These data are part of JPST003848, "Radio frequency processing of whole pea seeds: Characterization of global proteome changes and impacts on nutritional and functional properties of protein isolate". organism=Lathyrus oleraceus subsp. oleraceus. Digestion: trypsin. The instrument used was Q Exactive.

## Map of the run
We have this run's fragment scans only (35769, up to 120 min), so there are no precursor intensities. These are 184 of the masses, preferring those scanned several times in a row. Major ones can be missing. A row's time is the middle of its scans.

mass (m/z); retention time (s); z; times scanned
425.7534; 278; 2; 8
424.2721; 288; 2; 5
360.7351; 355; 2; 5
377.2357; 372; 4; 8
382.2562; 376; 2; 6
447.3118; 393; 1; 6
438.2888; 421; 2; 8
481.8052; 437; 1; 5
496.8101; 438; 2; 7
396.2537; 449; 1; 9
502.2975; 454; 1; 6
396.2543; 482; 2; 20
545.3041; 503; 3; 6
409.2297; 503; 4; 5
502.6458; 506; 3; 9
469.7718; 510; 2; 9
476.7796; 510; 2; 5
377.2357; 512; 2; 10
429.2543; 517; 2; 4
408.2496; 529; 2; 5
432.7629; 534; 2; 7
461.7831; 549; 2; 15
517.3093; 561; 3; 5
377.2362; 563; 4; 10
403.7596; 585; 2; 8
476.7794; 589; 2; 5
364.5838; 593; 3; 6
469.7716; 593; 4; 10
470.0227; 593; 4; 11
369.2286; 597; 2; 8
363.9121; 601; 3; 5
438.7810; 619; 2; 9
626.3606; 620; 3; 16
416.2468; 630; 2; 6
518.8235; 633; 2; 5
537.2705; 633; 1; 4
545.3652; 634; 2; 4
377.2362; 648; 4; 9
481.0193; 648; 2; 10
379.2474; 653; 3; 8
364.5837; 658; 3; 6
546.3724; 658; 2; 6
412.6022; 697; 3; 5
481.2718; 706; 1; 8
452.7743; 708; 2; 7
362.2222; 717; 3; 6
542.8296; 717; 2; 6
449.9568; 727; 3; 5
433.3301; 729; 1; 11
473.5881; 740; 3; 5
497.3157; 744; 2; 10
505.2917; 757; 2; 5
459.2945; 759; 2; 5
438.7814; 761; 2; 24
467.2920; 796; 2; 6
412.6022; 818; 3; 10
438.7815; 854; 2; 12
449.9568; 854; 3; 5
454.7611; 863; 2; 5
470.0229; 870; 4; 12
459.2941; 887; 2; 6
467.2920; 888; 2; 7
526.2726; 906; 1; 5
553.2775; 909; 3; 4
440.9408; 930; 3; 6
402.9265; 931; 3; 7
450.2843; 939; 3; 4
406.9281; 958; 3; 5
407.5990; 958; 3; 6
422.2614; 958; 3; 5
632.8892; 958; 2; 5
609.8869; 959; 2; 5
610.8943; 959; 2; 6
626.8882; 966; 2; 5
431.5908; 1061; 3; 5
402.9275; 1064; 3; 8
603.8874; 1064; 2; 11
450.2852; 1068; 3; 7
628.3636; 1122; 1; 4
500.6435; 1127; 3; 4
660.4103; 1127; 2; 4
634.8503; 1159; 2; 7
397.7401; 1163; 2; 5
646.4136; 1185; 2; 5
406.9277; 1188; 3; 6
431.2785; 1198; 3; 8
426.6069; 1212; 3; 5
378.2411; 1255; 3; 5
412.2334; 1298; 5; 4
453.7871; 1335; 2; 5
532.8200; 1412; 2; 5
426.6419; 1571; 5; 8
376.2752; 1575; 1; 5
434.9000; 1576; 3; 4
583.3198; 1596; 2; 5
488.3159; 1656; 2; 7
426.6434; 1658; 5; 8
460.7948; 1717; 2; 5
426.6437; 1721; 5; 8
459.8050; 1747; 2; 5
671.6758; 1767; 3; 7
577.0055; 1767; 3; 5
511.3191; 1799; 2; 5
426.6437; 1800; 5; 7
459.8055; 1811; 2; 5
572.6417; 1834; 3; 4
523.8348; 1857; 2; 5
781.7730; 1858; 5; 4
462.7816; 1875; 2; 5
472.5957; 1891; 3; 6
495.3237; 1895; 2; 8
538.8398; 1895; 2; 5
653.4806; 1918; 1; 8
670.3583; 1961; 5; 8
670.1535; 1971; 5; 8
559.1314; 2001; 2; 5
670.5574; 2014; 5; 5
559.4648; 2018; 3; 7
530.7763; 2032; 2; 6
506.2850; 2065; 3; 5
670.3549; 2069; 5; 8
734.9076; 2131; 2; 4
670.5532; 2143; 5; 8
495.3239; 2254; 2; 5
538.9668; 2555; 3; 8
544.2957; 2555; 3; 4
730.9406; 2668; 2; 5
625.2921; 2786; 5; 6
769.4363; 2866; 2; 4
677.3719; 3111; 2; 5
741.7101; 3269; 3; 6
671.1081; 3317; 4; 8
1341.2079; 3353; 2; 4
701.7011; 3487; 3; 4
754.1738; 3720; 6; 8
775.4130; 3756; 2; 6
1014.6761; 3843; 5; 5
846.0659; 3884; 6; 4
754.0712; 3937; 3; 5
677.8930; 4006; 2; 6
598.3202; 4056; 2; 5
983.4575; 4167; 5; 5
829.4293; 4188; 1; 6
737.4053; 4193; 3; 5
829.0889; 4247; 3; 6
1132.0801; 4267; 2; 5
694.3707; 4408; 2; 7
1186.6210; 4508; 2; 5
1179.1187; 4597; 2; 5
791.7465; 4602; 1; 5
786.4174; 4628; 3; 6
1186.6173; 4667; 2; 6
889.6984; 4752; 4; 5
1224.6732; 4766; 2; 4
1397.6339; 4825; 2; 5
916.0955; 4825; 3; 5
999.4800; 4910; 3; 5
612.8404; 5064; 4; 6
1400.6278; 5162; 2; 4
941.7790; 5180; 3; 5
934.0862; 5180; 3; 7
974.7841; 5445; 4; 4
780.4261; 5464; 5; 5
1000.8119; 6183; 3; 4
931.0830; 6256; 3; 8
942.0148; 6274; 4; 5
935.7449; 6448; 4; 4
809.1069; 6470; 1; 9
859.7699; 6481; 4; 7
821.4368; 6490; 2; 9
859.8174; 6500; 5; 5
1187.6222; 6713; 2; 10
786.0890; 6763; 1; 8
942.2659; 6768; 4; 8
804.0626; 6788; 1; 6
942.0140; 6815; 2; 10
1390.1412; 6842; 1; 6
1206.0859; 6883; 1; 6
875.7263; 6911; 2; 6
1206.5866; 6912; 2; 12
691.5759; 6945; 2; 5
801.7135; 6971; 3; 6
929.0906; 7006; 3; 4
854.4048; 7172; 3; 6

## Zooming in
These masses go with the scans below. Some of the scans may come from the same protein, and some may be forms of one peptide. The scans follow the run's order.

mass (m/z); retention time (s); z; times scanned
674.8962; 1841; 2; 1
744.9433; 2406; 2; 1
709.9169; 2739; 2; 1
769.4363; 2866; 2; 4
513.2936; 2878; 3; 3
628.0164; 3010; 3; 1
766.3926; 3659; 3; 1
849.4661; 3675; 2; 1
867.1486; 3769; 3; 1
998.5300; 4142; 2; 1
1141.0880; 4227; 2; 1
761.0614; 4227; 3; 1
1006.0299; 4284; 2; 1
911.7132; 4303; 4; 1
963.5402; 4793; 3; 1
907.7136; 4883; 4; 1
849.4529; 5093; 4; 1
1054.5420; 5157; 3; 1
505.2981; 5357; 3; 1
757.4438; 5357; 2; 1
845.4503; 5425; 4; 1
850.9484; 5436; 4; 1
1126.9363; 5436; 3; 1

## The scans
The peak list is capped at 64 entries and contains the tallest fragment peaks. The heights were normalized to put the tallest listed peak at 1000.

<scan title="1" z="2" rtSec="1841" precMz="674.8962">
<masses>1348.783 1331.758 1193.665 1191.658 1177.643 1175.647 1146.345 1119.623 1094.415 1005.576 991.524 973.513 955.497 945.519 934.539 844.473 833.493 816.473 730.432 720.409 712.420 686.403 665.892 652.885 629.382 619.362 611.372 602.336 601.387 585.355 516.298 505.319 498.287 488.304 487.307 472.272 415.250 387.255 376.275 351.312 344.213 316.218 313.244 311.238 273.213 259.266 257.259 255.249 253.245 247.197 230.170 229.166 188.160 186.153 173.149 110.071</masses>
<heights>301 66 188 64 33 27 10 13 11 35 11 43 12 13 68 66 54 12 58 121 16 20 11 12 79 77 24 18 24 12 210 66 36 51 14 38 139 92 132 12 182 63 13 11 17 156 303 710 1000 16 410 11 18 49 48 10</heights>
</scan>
Labelled peaks:
376.275,y1
505.319,y2
619.362,y3
720.409,y4
833.493,y5
934.539,y6
1005.576,y7
344.213,b1
415.250,b2
516.298,b3
629.382,b4
730.432,b5
844.473,b6
973.513,b7
487.307,y2-H2O
602.336,y3-NH3
816.473,y5-NH3
498.287,b3-H2O
611.372,b4-H2O
712.420,b5-H2O
955.497,b7-H2O
316.218,a1
387.255,a2
488.304,a3
601.387,a4
945.519,a7
665.892,precursor-H2O++
1348.783,precursor
230.170,intact tag
Candidate sequences:
#1 [TMT6plex]-NATLTNEK[TMT6plex] - 0.99

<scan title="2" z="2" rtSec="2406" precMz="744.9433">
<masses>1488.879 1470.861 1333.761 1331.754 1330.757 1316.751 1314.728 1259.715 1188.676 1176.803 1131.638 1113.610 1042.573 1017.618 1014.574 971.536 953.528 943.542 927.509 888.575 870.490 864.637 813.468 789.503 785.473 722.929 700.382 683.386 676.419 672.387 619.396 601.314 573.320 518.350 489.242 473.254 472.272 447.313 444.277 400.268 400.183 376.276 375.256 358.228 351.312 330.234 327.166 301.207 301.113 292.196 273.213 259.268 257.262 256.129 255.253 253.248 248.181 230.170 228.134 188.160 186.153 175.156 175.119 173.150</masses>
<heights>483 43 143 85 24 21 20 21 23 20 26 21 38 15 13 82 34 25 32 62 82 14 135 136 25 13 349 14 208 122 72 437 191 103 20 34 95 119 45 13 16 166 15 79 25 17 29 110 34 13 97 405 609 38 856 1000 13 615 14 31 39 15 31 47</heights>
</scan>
Labelled peaks:
376.276,y1
447.313,y2
518.350,y3
619.396,y4
676.419,y5
789.503,y6
888.575,y7
1017.618,y8
1188.676,y10
301.207,b1
358.228,b2
472.272,b3
601.314,b4
700.382,b5
813.468,b6
870.490,b7
971.536,b8
1042.573,b9
1113.610,b10
953.528,b8-H2O
273.213,a1
330.234,a2
444.277,a3
573.320,a4
672.387,a5
785.473,a6
943.542,a8
1014.574,a9
1488.879,precursor
301.113,internal-GNE
400.183,internal-GNEV
230.170,intact tag
Candidate sequences:
#1 [TMT6plex]-AGNEVLGTAAK[TMT6plex] - 0.99

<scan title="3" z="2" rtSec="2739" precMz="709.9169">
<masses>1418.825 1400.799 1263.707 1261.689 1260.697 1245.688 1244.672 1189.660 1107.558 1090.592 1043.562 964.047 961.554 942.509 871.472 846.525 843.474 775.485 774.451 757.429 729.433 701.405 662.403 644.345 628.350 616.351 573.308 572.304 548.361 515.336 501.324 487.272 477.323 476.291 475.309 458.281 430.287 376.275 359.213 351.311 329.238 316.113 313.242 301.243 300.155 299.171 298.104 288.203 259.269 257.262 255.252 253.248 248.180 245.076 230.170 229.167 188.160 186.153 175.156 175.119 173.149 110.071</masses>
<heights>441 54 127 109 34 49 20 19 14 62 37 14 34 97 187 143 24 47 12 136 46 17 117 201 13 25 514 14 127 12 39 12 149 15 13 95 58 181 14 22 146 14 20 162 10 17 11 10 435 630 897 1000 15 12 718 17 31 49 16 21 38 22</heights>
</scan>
Labelled peaks:
376.275,y1
477.323,y2
548.361,y3
662.403,y4
775.485,y5
846.525,y6
961.554,y7
1090.592,y8
329.238,b1
458.281,b2
573.308,b3
644.345,b4
757.429,b5
871.472,b6
942.509,b7
1043.562,b8
301.243,a1
430.287,a2
616.351,a4
729.433,a5
843.474,a6
701.405,precursor-NH3++
1418.825,precursor
298.104,internal-EDA-H2O
299.171,internal-ALN
300.155,internal-DAL
316.113,internal-EDA
230.170,intact tag
Candidate sequences:
#1 [TMT6plex]-VEDALNATK[TMT6plex] - 0.99

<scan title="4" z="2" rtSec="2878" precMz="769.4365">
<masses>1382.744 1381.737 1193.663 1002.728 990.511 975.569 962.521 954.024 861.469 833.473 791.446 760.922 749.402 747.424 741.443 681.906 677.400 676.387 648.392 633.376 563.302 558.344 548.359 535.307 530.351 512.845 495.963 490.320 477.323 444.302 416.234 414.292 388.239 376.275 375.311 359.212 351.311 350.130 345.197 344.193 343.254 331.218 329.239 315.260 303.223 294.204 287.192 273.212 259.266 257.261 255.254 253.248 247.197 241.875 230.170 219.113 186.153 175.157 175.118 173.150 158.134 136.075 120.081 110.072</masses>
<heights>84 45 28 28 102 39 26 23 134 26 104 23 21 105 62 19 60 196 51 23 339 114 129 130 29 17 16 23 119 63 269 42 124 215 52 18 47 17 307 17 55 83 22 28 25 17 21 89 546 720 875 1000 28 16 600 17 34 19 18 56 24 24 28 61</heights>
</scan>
Labelled peaks:
376.275,y1
477.323,y2
548.359,y3
677.400,y4
791.446,y5
975.569,y7
1193.663,y9
345.197,b1
416.234,b2
563.302,b3
676.387,b4
747.424,b5
861.469,b6
990.511,b7
530.351,y3-H2O
388.239,a2
535.307,a3
648.392,a4
833.473,a6
760.922,precursor-NH3++
120.081,F immonium
230.170,intact tag
Candidate sequences:
#1 [TMT6plex]-DAFLANEATK[TMT6plex] - 0.99

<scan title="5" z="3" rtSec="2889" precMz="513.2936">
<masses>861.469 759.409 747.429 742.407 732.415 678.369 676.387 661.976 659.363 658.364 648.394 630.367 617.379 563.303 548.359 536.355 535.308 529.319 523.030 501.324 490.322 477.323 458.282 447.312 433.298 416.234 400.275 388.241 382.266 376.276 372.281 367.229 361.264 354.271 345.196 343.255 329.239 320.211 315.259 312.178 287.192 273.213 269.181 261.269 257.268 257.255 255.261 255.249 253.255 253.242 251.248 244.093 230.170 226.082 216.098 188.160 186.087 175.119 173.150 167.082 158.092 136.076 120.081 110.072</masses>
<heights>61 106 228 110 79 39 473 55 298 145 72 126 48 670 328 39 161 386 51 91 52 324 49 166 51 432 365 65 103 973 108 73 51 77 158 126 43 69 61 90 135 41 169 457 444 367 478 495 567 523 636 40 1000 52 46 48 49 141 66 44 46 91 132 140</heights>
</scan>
Same neutral mass as scan 4, at another charge and at about the same time. Shared peaks include that scan's b2, b3, b4, b5, b6, y1, y2 and y3.
Labelled peaks:
376.276,y1
477.323,y2
548.359,y3
345.196,b1
416.234,b2
563.303,b3
676.387,b4
747.429,b5
861.469,b6
388.241,a2
535.308,a3
648.394,a4
120.081,F immonium
230.170,intact tag
Candidate sequences:
#1 [TMT6plex]-DAFLANEATK[TMT6plex] - 0.99

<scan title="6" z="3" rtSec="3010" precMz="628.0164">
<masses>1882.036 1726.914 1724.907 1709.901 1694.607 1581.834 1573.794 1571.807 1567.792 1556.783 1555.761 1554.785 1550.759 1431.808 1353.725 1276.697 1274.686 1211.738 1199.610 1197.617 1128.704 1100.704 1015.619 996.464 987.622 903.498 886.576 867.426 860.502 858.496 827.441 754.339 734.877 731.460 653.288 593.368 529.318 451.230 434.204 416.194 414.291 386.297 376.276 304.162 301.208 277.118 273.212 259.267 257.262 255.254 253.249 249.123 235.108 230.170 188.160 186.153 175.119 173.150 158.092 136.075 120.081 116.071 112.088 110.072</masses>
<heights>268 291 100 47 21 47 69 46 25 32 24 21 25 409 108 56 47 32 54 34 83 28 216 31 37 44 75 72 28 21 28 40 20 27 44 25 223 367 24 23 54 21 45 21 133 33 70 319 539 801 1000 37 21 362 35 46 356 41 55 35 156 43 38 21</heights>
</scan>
Labelled peaks:
175.119,y1
304.162,y2
451.230,y3
653.288,y5
754.339,y6
867.426,y7
996.464,y8
1353.725,y9
734.877,y10++
1581.834,y11
301.208,b1
414.291,b2
529.318,b3
886.576,b4
1015.619,b5
1128.704,b6
1431.808,b9
158.092,y1-NH3
434.204,y3-NH3
1211.738,b7-H2O
273.212,a1
386.297,a2
987.622,a5
1100.704,a6
1882.036,precursor
112.088,R-NH3 immonium
120.081,F immonium
230.170,intact tag
Candidate sequences:
#1 [TMT6plex]-ALDK[TMT6plex]ELTSDFER - 0.99

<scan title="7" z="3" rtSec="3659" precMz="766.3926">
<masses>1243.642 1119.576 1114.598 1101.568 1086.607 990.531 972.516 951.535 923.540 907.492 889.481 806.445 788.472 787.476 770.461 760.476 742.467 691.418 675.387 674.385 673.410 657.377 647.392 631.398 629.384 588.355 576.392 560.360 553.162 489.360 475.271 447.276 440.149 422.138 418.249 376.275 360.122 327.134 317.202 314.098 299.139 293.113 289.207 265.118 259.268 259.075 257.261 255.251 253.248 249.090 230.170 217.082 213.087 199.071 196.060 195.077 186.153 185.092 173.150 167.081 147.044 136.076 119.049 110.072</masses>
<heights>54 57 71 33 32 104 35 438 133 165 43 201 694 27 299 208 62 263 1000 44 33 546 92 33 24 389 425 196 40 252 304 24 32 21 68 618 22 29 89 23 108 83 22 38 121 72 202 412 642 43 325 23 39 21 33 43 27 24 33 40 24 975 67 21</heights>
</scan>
Labelled peaks:
376.275,y1
489.360,y2
576.392,y3
691.418,y4
806.445,y5
907.492,y6
317.202,b1
418.249,b2
475.271,b3
588.355,b4
675.387,b5
788.472,b6
951.535,b7
1114.598,b8
1243.642,b9
673.410,y4-H2O
674.385,y4-NH3
889.481,y6-H2O
990.531,y7-CH4SO
1119.576,y8-CH4SO
657.377,b5-H2O
770.461,b6-H2O
289.207,a1
447.276,a3
560.360,a4
647.392,a5
760.476,a6
923.540,a7
1086.607,a8
199.071,internal-TD-H2O
217.082,internal-TD
249.090,internal-M[Oxidation]T
265.118,internal-YE-CO
293.113,internal-YE
299.139,internal-YY-CO
327.134,internal-YY
422.138,internal-YEM[Oxidation]-H2O
440.149,internal-YEM[Oxidation]
136.076,Y immonium
230.170,intact tag
Candidate sequences:
#1 [TMT6plex]-STGISLYYEM[Oxidation]TDDSLK[TMT6plex] - 0.99

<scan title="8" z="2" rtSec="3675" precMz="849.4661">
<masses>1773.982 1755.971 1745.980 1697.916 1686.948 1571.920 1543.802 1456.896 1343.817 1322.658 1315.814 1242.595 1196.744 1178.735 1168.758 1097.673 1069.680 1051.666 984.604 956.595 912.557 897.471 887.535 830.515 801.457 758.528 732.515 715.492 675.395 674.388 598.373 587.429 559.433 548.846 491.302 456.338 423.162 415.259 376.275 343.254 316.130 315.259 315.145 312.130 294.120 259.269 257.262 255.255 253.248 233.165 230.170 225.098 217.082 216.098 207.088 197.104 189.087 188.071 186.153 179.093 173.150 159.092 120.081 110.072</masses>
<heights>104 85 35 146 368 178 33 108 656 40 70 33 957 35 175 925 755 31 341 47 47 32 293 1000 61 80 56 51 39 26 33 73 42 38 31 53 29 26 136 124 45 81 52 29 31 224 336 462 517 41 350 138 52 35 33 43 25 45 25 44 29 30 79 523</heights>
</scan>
Labelled peaks:
376.275,y1
491.302,y2
897.471,y5
1242.595,y8
343.254,b1
456.338,b2
801.457,b5
1322.658,b9
315.259,a1
1697.916,precursor
159.092,W immonium
230.170,intact tag
Candidate sequences:
#1 [TMT6plex]-ILSEEYGWDK[TMT6plex] - 0.90

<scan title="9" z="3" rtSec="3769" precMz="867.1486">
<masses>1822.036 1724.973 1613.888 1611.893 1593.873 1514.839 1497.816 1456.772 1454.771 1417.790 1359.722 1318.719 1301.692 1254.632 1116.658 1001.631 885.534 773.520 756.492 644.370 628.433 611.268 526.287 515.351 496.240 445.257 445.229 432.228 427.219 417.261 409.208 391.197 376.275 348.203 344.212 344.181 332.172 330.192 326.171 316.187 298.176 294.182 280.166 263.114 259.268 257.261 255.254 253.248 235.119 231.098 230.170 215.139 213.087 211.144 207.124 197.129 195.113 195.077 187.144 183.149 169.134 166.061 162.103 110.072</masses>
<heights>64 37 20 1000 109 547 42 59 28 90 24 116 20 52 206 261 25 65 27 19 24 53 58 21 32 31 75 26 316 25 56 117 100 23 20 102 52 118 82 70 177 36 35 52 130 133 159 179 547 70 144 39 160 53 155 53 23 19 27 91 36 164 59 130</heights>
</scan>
Labelled peaks:
376.275,y1
773.520,y4
1001.631,y6
1116.658,y7
1318.719,y9
1417.790,y10
1514.839,y11
1611.893,y12
1724.973,y13
1822.036,y14
231.098,b2
344.181,b3
445.229,b4
515.351,y2-NH3
628.433,y3-NH3
756.492,y4-NH3
885.534,y5-NH3
1301.692,y9-NH3
1497.816,y11-NH3
1593.873,y12-H2O
213.087,b2-H2O
326.171,b3-H2O
427.219,b4-H2O
526.287,b5-H2O
316.187,a3
169.134,internal-VP-CO
183.149,internal-PL-CO
187.144,internal-TL-CO
195.113,internal-PP
197.129,internal-VP
207.124,internal-PH-CO
211.144,internal-PL
215.139,internal-TL
235.119,internal-PH
280.166,internal-TVP-H2O
294.182,internal-PPV
298.176,internal-TVP
332.172,internal-PHP
348.203,internal-HPL
445.257,internal-PHPL
496.240,internal-PPVSD
611.268,internal-PPVSDD
110.072,H immonium
230.170,intact tag
Candidate sequences:
#1 [Acetyl]-STLTVPHPLPPVSDDVEQLRK[TMT6plex] - 0.99

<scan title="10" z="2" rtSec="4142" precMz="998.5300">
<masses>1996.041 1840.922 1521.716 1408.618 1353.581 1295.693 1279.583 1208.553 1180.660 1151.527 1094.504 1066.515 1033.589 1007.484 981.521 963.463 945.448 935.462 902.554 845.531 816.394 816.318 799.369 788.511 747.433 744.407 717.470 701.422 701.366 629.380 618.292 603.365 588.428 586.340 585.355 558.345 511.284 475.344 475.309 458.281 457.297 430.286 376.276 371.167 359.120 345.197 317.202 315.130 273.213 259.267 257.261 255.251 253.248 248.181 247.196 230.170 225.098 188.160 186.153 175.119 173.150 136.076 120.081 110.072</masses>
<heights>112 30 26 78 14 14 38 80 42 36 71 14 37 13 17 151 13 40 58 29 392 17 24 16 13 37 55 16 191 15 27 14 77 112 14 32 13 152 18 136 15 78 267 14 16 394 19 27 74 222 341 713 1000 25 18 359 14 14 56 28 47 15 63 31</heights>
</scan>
Labelled peaks:
376.276,y1
475.344,y2
588.428,y3
717.470,y4
788.511,y5
845.531,y6
902.554,y7
1033.589,y8
1180.660,y9
1295.693,y10
345.197,b1
458.281,b2
586.340,b3
701.366,b4
816.394,b5
963.463,b6
1094.504,b7
1151.527,b8
1208.553,b9
1279.583,b10
1408.618,b11
1521.716,b12
799.369,b5-NH3
945.448,b6-H2O
317.202,a1
430.286,a2
558.345,a3
935.462,a6
1996.041,precursor
315.130,internal-GGAE
359.120,internal-QDD
120.081,F immonium
230.170,intact tag
Candidate sequences:
#1 [TMT6plex]-DLQDDFMGGAEIVK[TMT6plex] - 0.99

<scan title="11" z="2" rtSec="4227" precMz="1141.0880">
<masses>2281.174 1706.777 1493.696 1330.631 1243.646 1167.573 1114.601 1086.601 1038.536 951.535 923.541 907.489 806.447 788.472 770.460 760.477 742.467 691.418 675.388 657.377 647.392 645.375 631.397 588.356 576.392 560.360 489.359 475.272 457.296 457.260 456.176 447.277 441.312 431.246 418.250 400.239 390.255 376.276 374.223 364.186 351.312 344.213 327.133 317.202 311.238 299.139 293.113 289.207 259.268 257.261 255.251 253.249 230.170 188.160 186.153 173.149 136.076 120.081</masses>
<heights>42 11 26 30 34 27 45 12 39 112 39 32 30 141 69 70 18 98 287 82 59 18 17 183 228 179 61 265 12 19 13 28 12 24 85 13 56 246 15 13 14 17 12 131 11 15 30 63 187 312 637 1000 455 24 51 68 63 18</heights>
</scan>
Relative to scan 7, this peptide measures about 15.99 Da lighter. Shared peaks include scan 7's b8, b9, y1, y2, y3, y4, y5 and y6.
Labelled peaks:
376.276,y1
489.359,y2
576.392,y3
691.418,y4
806.447,y5
907.489,y6
1038.536,y7
1167.573,y8
1330.631,y9
1493.696,y10
317.202,b1
418.250,b2
475.272,b3
588.356,b4
675.388,b5
788.472,b6
951.535,b7
1114.601,b8
1243.646,b9
400.239,b2-H2O
457.260,b3-H2O
657.377,b5-H2O
770.460,b6-H2O
289.207,a1
390.255,a2
447.277,a3
560.360,a4
647.392,a5
760.477,a6
923.541,a7
1086.601,a8
2281.174,precursor
293.113,internal-YE
299.139,internal-YY-CO
327.133,internal-YY
364.186,internal-SLY
456.176,internal-YYE
136.076,Y immonium
230.170,intact tag
Candidate sequences:
#1 [TMT6plex]-STGISLYYEMTDDSLK[TMT6plex] - 0.99

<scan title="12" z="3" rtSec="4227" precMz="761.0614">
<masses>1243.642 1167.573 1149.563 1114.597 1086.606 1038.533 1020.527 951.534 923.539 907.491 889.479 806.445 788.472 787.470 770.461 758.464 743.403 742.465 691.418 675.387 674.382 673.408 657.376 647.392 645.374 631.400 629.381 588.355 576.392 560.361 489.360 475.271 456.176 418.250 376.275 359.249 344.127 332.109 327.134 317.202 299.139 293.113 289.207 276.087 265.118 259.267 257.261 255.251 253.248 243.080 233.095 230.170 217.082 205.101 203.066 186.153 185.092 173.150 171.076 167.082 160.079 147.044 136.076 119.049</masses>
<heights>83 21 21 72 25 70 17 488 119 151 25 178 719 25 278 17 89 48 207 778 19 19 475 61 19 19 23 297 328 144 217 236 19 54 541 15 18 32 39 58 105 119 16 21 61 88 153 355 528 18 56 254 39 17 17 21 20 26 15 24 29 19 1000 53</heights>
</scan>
Same neutral mass as scan 11, at another charge and at about the same time. The peaks in common include scan 11's y1, y2, y3, y4, y5, y6, y7 and y8.
Labelled peaks:
376.275,y1
489.360,y2
576.392,y3
691.418,y4
806.445,y5
907.491,y6
1038.533,y7
1167.573,y8
317.202,b1
418.250,b2
475.271,b3
588.355,b4
675.387,b5
788.472,b6
951.534,b7
1114.597,b8
1243.642,b9
359.249,y1-NH3
673.408,y4-H2O
889.479,y6-H2O
1020.527,y7-H2O
1149.563,y8-H2O
657.376,b5-H2O
770.461,b6-H2O
289.207,a1
560.361,a4
647.392,a5
923.539,a7
1086.606,a8
203.066,internal-DS
205.101,internal-MT-CO
217.082,internal-TD
233.095,internal-MT
265.118,internal-YE-CO
293.113,internal-YE
299.139,internal-YY-CO
327.134,internal-YY
332.109,internal-TDD
456.176,internal-YYE
136.076,Y immonium
230.170,intact tag
Candidate sequences:
#1 [TMT6plex]-STGISLYYEMTDDSLK[TMT6plex] - 0.99

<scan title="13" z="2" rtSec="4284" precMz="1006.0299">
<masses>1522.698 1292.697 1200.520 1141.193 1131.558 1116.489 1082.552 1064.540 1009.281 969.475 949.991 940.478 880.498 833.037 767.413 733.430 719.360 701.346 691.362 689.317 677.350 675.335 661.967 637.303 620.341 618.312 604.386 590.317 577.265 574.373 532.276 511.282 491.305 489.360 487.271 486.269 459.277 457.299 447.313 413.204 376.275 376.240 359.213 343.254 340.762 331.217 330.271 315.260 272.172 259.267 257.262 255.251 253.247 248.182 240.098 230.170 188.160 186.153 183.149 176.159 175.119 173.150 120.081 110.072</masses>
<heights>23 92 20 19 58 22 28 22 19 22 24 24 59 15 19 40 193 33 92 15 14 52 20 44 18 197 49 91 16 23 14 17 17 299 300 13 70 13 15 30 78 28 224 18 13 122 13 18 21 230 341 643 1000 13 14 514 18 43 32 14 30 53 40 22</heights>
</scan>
Labelled peaks:
489.360,y2
604.386,y3
733.430,y4
880.498,y5
1082.552,y7
1292.697,y9
359.213,b1
487.271,b2
618.312,b3
719.360,b4
1131.558,b8
1522.698,b11
940.478,b12++
1064.540,y7-H2O
701.346,b4-H2O
331.217,a1
459.277,a2
590.317,a3
691.362,a4
413.204,internal-PLSD
689.317,internal-PLSDFE
120.081,F immonium
230.170,intact tag
Candidate sequences:
#1 [TMT6plex]-EQMTPLSDFEDK[TMT6plex]I - 0.50
#2 [TMT6plex]-EQMTPLSDFEDK[TMT6plex]L - 0.50
The I/L forms fit the peaks equally well.

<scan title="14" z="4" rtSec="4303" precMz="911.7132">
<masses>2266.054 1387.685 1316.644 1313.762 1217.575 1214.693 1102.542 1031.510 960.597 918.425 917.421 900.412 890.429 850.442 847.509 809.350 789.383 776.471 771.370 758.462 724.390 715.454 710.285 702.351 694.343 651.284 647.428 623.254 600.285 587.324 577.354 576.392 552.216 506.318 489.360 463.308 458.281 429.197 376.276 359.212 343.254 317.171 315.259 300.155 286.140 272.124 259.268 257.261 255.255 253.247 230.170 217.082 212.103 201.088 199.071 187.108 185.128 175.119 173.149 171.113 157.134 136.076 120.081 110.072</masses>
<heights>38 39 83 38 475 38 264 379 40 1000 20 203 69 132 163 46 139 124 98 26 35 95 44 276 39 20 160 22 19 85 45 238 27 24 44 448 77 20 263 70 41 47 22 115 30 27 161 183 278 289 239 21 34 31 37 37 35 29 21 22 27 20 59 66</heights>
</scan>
Labelled peaks:
376.276,y1
463.308,y2
576.392,y3
647.428,y4
776.471,y5
847.509,y6
960.597,y7
359.212,b1
458.281,b2
587.324,b3
702.351,b4
789.383,b5
918.425,b6
1031.510,b7
1102.542,b8
1217.575,b9
1316.644,b10
1387.685,b11
758.462,y5-H2O
1214.693,y10-CH4SO
1313.762,y11-CH4SO
771.370,b5-H2O
900.412,b6-H2O
890.429,a6
157.134,internal-LA-CO
171.113,internal-VA
185.128,internal-LA
187.108,internal-VS
199.071,internal-SE-H2O
201.088,internal-AE
217.082,internal-SE
272.124,internal-AEA
286.140,internal-ADV
300.155,internal-LAD
429.197,internal-ELAD
110.072,H immonium
230.170,intact tag
Candidate sequences:
#1 [TMT6plex]-EVEDSELADVAAVSAGNNHEVGNM[Oxidation]IAEALSK[TMT6plex] - 0.99

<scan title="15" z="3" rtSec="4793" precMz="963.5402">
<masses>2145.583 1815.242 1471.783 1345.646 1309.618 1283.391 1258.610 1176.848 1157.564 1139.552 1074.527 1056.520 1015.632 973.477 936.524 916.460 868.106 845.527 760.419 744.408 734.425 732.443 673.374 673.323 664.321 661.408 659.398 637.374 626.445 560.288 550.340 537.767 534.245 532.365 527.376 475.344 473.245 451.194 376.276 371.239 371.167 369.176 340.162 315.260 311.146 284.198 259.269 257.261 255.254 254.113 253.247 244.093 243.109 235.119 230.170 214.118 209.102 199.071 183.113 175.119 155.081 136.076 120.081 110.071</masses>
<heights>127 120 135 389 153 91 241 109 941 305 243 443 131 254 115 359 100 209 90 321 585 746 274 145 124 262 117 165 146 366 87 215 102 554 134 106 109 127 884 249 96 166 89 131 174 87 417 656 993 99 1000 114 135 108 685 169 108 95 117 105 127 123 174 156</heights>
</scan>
Labelled peaks:
376.276,y1
475.344,y2
532.365,y3
661.408,y4
732.443,y5
845.527,y6
1015.632,y8
560.288,b3
673.374,b4
744.408,b5
916.460,b7
973.477,b8
1074.527,b9
1056.520,b9-H2O
1157.564,b10-H2O
1258.610,b11-H2O
1345.646,b12-H2O
244.093,internal-AGD
284.198,internal-VLA
230.170,intact tag
Candidate sequences:
#1 [TMT6plex]-TNDLAGDGTTTSVVLAQGLIAEGVK[TMT6plex] - 0.99

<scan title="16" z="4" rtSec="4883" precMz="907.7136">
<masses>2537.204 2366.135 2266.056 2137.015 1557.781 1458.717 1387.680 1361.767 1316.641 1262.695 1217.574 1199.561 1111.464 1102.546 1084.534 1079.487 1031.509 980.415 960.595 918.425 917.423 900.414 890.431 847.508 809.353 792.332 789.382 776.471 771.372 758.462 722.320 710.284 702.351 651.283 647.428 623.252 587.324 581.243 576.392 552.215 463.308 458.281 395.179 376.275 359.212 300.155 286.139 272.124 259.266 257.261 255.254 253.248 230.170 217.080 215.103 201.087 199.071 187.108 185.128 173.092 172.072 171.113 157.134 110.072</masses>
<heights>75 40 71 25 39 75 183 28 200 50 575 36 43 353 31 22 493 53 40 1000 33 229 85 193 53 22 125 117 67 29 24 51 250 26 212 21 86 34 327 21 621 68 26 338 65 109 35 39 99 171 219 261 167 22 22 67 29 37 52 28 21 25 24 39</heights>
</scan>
Relative to scan 14, this peptide measures about 16.00 Da lighter. The peaks in common include that scan's b11, y1, y2, y3, y4, y5, y6 and y7.
Labelled peaks:
376.275,y1
463.308,y2
576.392,y3
647.428,y4
776.471,y5
847.508,y6
960.595,y7
1262.695,y10
1361.767,y11
359.212,b1
458.281,b2
587.324,b3
702.351,b4
789.382,b5
918.425,b6
1031.509,b7
1102.546,b8
1217.574,b9
1316.641,b10
1387.680,b11
1458.717,b12
1557.781,b13
2366.135,b21
2537.204,b23
758.462,y5-H2O
771.372,b5-H2O
900.414,b6-H2O
1084.534,b8-H2O
1199.561,b9-H2O
890.431,a6
157.134,internal-LA-CO
171.113,internal-VA
172.072,internal-GN
173.092,internal-AE-CO
185.128,internal-LA
187.108,internal-VS
199.071,internal-SE-H2O
201.087,internal-AE
215.103,internal-DV
217.080,internal-SE
272.124,internal-AEA
286.139,internal-ADV
300.155,internal-LAD
110.072,H immonium
230.170,intact tag
Candidate sequences:
#1 [TMT6plex]-EVEDSELADVAAVSAGNNHEVGNMIAEALSK[TMT6plex] - 0.99

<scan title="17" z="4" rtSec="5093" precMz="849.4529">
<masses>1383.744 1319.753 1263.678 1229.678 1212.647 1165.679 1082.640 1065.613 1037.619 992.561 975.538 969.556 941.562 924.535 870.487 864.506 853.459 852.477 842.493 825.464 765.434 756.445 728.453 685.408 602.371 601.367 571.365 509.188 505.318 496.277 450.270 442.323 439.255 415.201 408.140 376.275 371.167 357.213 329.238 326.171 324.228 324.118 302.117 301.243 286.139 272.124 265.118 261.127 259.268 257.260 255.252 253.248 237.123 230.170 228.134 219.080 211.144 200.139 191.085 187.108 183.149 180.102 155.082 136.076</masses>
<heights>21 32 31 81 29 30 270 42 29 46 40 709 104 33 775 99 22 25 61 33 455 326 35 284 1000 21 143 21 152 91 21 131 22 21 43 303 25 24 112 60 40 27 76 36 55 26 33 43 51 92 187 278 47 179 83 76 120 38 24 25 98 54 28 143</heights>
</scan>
Labelled peaks:
376.275,y1
505.318,y2
602.371,y3
765.434,y4
864.506,y5
992.561,y6
1263.678,y9
329.238,b1
442.323,b2
571.365,b3
685.408,b4
756.445,b5
870.487,b6
969.556,b7
1082.640,b8
1229.678,b9
975.538,y6-NH3
852.477,b6-H2O
853.459,b6-NH3
1065.613,b8-NH3
1165.679,b9-CH4SO
1212.647,b9-NH3
1383.744,b11-H2O
301.243,a1
728.453,a5
842.493,a6
941.562,a7
183.149,internal-PL-CO
191.085,internal-M[Oxidation]A-CO
200.139,internal-VQ-CO
211.144,internal-PL
219.080,internal-M[Oxidation]A
228.134,internal-VQ
237.123,internal-TY-CO
261.127,internal-IM[Oxidation]
265.118,internal-TY
272.124,internal-GDV
286.139,internal-LGD
324.228,internal-PLL
326.171,internal-DPL
408.140,internal-YED
439.255,internal-DPLL
496.277,internal-PLLGD
509.188,internal-TYED
136.076,Y immonium
230.170,intact tag
Candidate sequences:
#1 [TMT6plex]-VIENANVIM[Oxidation]ATYEDPLLGDVQVYPEK[TMT6plex] - 0.99

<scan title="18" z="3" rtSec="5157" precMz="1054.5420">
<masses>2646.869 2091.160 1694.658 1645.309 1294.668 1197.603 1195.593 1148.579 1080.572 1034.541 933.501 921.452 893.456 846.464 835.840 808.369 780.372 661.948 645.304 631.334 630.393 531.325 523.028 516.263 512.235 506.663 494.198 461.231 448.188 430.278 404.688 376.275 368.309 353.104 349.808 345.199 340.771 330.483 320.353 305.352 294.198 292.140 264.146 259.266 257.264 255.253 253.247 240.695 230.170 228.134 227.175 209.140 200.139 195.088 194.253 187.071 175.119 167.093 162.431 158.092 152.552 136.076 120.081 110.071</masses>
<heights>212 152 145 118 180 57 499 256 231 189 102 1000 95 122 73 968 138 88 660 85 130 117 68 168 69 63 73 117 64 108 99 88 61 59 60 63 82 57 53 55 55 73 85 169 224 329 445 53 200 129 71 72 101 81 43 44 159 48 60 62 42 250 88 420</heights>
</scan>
Labelled peaks:
175.119,y1
430.278,y4
531.325,y5
630.393,y6
846.464,y8
933.501,y9
1080.572,y10
1195.593,y11
1294.668,y12
345.199,b1
516.263,b3
645.304,b4
808.369,b5
921.452,b6
1034.541,b7
1148.579,b8
158.092,y1-NH3
780.372,a5
893.456,a6
167.093,internal-GH-CO
195.088,internal-GH
200.139,internal-IN-CO
227.175,internal-LI
228.134,internal-IN
292.140,internal-PGH
110.071,H immonium
120.081,F immonium
136.076,Y immonium
230.170,intact tag
Candidate sequences:
#1 [TMT6plex]-N[Deamidated]GNEYLINLIDSPGHVDFSSEVTAALR - 0.98

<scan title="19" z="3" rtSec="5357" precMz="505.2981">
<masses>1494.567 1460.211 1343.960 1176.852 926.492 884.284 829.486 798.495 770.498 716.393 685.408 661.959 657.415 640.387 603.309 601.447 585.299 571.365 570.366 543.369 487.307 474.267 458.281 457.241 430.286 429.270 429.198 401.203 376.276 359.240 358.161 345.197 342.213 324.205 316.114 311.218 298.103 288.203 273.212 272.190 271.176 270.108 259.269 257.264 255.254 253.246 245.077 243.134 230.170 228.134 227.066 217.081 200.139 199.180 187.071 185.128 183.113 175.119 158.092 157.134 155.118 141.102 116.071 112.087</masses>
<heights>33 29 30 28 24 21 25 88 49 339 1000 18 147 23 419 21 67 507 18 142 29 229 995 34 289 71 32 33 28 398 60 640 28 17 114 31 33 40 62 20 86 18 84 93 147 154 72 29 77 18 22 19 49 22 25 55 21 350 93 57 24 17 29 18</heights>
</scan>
Labelled peaks:
175.119,y1
288.203,y2
359.240,y3
474.267,y4
603.309,y5
716.393,y6
345.197,b1
458.281,b2
571.365,b3
685.408,b4
798.495,b5
158.092,y1-NH3
271.176,y2-NH3
342.213,y3-NH3
457.241,y4-NH3
585.299,y5-H2O
926.492,y8-NH3
430.286,a2
543.369,a3
657.415,a4
770.498,a5
157.134,internal-AI-CO
185.128,internal-AI
187.071,internal-DA
200.139,internal-IN-CO
217.081,internal-ED-CO
227.066,internal-ED-H2O
228.134,internal-IN
243.134,internal-LE
245.077,internal-ED
298.103,internal-EDA-H2O
316.114,internal-EDA
358.161,internal-LED
429.198,internal-LEDA
112.087,R-NH3 immonium
230.170,intact tag
Candidate sequences:
#1 [TMT6plex]-DLINILEDAIR - 0.99

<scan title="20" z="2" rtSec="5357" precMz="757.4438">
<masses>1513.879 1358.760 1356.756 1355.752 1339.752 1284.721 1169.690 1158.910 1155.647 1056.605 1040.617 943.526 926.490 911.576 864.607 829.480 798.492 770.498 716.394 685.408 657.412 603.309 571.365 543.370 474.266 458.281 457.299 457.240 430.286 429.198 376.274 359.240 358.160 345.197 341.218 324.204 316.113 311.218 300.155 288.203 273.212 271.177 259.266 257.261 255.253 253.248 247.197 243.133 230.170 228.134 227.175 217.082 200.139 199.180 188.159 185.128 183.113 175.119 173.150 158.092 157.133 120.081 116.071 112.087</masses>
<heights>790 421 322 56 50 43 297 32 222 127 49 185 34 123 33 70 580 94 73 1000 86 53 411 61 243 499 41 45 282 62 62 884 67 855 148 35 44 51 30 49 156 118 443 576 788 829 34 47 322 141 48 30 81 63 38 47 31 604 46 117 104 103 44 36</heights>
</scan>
The same neutral mass as scan 19, in a different charge state and at about the same time. The peaks in common include that scan's b4, b5, y1, y2, y3, y4, y5 and y6.
Labelled peaks:
175.119,y1
288.203,y2
359.240,y3
474.266,y4
603.309,y5
716.394,y6
829.480,y7
943.526,y8
1056.605,y9
1169.690,y10
345.197,b1
458.281,b2
571.365,b3
685.408,b4
798.492,b5
911.576,b6
1040.617,b7
1155.647,b8
158.092,y1-NH3
271.177,y2-NH3
457.240,y4-NH3
926.490,y8-NH3
430.286,a2
543.370,a3
657.412,a4
770.498,a5
1513.879,precursor
157.133,internal-AI-CO
185.128,internal-AI
199.180,internal-LI-CO
200.139,internal-IN-CO
227.175,internal-LI
228.134,internal-IN
243.133,internal-LE
300.155,internal-DAI
316.113,internal-EDA
341.218,internal-LIN
358.160,internal-LED
429.198,internal-LEDA
112.087,R-NH3 immonium
230.170,intact tag
Candidate sequences:
#1 [TMT6plex]-DLINILEDAIR - 0.99

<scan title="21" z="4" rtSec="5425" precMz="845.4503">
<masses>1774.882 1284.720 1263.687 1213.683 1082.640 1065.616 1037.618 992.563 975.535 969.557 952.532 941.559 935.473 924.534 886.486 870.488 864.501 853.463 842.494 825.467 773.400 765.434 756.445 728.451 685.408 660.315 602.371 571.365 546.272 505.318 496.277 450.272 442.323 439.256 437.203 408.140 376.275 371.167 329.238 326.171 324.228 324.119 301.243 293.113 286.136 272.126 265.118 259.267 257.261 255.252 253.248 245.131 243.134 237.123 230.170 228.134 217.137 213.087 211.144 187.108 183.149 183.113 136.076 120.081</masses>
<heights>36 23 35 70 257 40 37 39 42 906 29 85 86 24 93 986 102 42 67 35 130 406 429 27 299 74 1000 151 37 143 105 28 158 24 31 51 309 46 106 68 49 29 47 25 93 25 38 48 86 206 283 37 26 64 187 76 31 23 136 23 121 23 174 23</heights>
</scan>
Relative to scan 17, this peptide measures about 16.01 Da lighter. The peaks in common include that scan's b8, y1, y2, y3, y4, y5, y6 and y9. Shifted by that mass: scan 17's b9 to 1213.683.
Labelled peaks:
376.275,y1
505.318,y2
602.371,y3
765.434,y4
864.501,y5
992.563,y6
1263.687,y9
329.238,b1
442.323,b2
571.365,b3
685.408,b4
756.445,b5
870.488,b6
969.557,b7
1082.640,b8
1213.683,b9
1284.720,b10
975.535,y6-NH3
853.463,b6-NH3
952.532,b7-NH3
1065.616,b8-NH3
1774.882,b14-H2O
301.243,a1
728.451,a5
842.494,a6
941.559,a7
183.149,internal-PL-CO
211.144,internal-PL
213.087,internal-DP
217.137,internal-IM-CO
228.134,internal-VQ
237.123,internal-TY-CO
243.134,internal-IE
245.131,internal-IM
265.118,internal-TY
272.126,internal-GDV
293.113,internal-YE
324.228,internal-PLL
326.171,internal-DPL
408.140,internal-YED
439.256,internal-DPLL
496.277,internal-PLLGD
136.076,Y immonium
230.170,intact tag
Candidate sequences:
#1 [TMT6plex]-VIENANVIMATYEDPLLGDVQVYPEK[TMT6plex] - 0.99

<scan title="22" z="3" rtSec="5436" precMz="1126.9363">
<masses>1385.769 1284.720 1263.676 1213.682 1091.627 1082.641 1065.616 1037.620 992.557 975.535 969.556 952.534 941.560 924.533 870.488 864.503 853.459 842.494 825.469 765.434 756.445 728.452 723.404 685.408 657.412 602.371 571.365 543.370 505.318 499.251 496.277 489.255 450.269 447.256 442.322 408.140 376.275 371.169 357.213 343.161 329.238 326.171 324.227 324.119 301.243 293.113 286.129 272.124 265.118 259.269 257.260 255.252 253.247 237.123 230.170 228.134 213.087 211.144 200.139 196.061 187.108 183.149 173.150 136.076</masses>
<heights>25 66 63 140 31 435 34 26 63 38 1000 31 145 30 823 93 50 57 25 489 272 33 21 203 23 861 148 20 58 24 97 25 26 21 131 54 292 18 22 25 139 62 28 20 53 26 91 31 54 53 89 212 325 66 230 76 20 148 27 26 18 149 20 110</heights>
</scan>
Same neutral mass as scan 21, at another charge and at about the same time. The peaks in common include scan 21's b10, y1, y2, y3, y4, y5, y6 and y9.
Labelled peaks:
376.275,y1
505.318,y2
602.371,y3
765.434,y4
864.503,y5
992.557,y6
1091.627,y7
1263.676,y9
329.238,b1
442.322,b2
571.365,b3
685.408,b4
756.445,b5
870.488,b6
969.556,b7
1082.641,b8
1213.682,b9
1284.720,b10
1385.769,b11
975.535,y6-NH3
853.459,b6-NH3
952.534,b7-NH3
1065.616,b8-NH3
301.243,a1
543.370,a3
657.412,a4
728.452,a5
842.494,a6
941.560,a7
183.149,internal-PL-CO
200.139,internal-VQ-CO
211.144,internal-PL
213.087,internal-DP
228.134,internal-VQ
237.123,internal-TY-CO
265.118,internal-TY
272.124,internal-GDV
293.113,internal-YE
324.227,internal-PLL
326.171,internal-DPL
343.161,internal-DVQ
408.140,internal-YED
496.277,internal-PLLGD
136.076,Y immonium
230.170,intact tag
Candidate sequences:
#1 [TMT6plex]-VIENANVIMATYEDPLLGDVQVYPEK[TMT6plex] - 0.99

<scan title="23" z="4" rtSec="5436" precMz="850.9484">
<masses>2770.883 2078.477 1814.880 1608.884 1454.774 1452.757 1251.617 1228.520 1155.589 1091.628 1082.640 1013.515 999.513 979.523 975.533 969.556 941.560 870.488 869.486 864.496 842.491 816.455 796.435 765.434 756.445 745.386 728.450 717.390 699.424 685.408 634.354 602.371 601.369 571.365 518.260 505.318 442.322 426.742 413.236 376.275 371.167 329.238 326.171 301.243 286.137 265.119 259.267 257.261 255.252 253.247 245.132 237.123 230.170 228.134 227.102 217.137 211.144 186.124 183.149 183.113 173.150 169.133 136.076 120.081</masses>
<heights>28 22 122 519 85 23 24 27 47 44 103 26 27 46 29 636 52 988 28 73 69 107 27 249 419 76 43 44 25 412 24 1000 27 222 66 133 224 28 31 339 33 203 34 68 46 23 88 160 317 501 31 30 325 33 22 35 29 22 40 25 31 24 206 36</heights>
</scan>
Compared with scan 22, this peptide measures about 21.98 Da heavier. The peaks in common include that scan's b7, b8, y1, y2, y3, y4, y5 and y7.
Labelled peaks:
376.275,y1
505.318,y2
602.371,y3
765.434,y4
864.496,y5
1091.628,y7
1608.884,y12
329.238,b1
442.322,b2
571.365,b3
685.408,b4
756.445,b5
870.488,b6
969.556,b7
1082.640,b8
975.533,y6-NH3
796.435,y12-NH3++
999.513,y15-H2O++
301.243,a1
728.450,a5
842.491,a6
941.560,a7
183.149,internal-PL-CO
211.144,internal-PL
217.137,internal-IM-CO
227.102,internal-PE
228.134,internal-VQ
237.123,internal-TY-CO
245.132,internal-IM
265.119,internal-TY
326.171,internal-DPL
518.260,internal-PLLGD[Cation:Na]
136.076,Y immonium
230.170,intact tag
Candidate sequences:
#1 [TMT6plex]-VIENANVIMATYEDPLLGDVQVYPEK[TMT6plex] + a sodium ion in place of a proton (+21.982 Da) (site open) - 0.90

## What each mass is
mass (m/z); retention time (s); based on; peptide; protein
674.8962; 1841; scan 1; [TMT6plex]-NATLTNEK[TMT6plex]; Pre-tRNA nuclear export protein (A0A9D5BB72)
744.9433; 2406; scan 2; [TMT6plex]-AGNEVLGTAAK[TMT6plex]; a variant or close relative of RuBisCO large subunit-binding protein subunit beta, chloroplastic (P08927)
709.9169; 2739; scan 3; [TMT6plex]-VEDALNATK[TMT6plex]; RuBisCO large subunit-binding protein subunit beta, chloroplastic (P08927)
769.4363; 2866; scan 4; [TMT6plex]-DAFLANEATK[TMT6plex]; Annexin (A0A9D4YC37)
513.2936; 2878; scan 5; [TMT6plex]-DAFLANEATK[TMT6plex]; Annexin (A0A9D4YC37)
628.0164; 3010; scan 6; [TMT6plex]-ALDK[TMT6plex]ELTSDFER; Annexin (A0A9D4YC37)
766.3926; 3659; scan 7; [TMT6plex]-STGISLYYEM[Oxidation]TDDSLK[TMT6plex]; Pre-tRNA nuclear export protein (A0A9D5BB72)
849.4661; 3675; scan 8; [TMT6plex]-ILSEEYGWDK[TMT6plex]; Pre-tRNA nuclear export protein (A0A9D5BB72)
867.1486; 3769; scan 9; [Acetyl]-STLTVPHPLPPVSDDVEQLRK[TMT6plex]; Annexin (A0A9D4YC37)
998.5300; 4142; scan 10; [TMT6plex]-DLQDDFMGGAEIVK[TMT6plex]; Pre-tRNA nuclear export protein (A0A9D5BB72)
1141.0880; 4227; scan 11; [TMT6plex]-STGISLYYEMTDDSLK[TMT6plex]; Pre-tRNA nuclear export protein (A0A9D5BB72)
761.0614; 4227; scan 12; [TMT6plex]-STGISLYYEMTDDSLK[TMT6plex]; Pre-tRNA nuclear export protein (A0A9D5BB72)
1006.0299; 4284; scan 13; [TMT6plex]-EQMTPLSDFEDK[TMT6plex]I (I or L uncertain); Pre-tRNA nuclear export protein (A0A9D5BB72)
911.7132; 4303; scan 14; [TMT6plex]-EVEDSELADVAAVSAGNNHEVGNM[Oxidation]IAEALSK[TMT6plex]; RuBisCO large subunit-binding protein subunit beta, chloroplastic (P08927)
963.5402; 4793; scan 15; [TMT6plex]-TNDLAGDGTTTSVVLAQGLIAEGVK[TMT6plex]; RuBisCO large subunit-binding protein subunit beta, chloroplastic (P08927)
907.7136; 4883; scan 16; [TMT6plex]-EVEDSELADVAAVSAGNNHEVGNMIAEALSK[TMT6plex]; RuBisCO large subunit-binding protein subunit beta, chloroplastic (P08927)
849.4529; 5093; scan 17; [TMT6plex]-VIENANVIM[Oxidation]ATYEDPLLGDVQVYPEK[TMT6plex]; Pre-tRNA nuclear export protein (A0A9D5BB72)
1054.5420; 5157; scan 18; [TMT6plex]-N[Deamidated]GNEYLINLIDSPGHVDFSSEVTAALR; Pre-tRNA nuclear export protein (A0A9D5BB72)
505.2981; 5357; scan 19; [TMT6plex]-DLINILEDAIR; RuBisCO large subunit-binding protein subunit beta, chloroplastic (P08927)
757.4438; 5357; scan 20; [TMT6plex]-DLINILEDAIR; RuBisCO large subunit-binding protein subunit beta, chloroplastic (P08927)
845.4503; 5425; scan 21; [TMT6plex]-VIENANVIMATYEDPLLGDVQVYPEK[TMT6plex]; Pre-tRNA nuclear export protein (A0A9D5BB72)
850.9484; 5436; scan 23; [TMT6plex]-VIENANVIMATYEDPLLGDVQVYPEK[TMT6plex], carrying a sodium ion in place of a proton (+21.982 Da) at an undetermined site; Pre-tRNA nuclear export protein (A0A9D5BB72)
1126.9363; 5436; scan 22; [TMT6plex]-VIENANVIMATYEDPLLGDVQVYPEK[TMT6plex]; Pre-tRNA nuclear export protein (A0A9D5BB72)

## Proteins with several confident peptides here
- Scans 1, 7, 8, 10, 11, 12, 13, 17, 18, 21, 22 and 23: 7 peptides of Pre-tRNA nuclear export protein (KIW84_010203, A0A9D5BB72). These scans cover residues 131-146, 153-179, 240-265, 523-530, 603-616, 678-687 and 890-902 of its 902 residues.
- Scans 2, 3, 14, 15, 16, 19 and 20: 5 peptides of RuBisCO large subunit-binding protein subunit beta, chloroplastic (P08927) or of its close relatives.
- Scans 4, 5, 6 and 9: 3 peptides of Annexin (KIW84_022274, A0A9D4YC37). These scans cover residues 2-22, 64-75 and 88-97 of its 316 residues.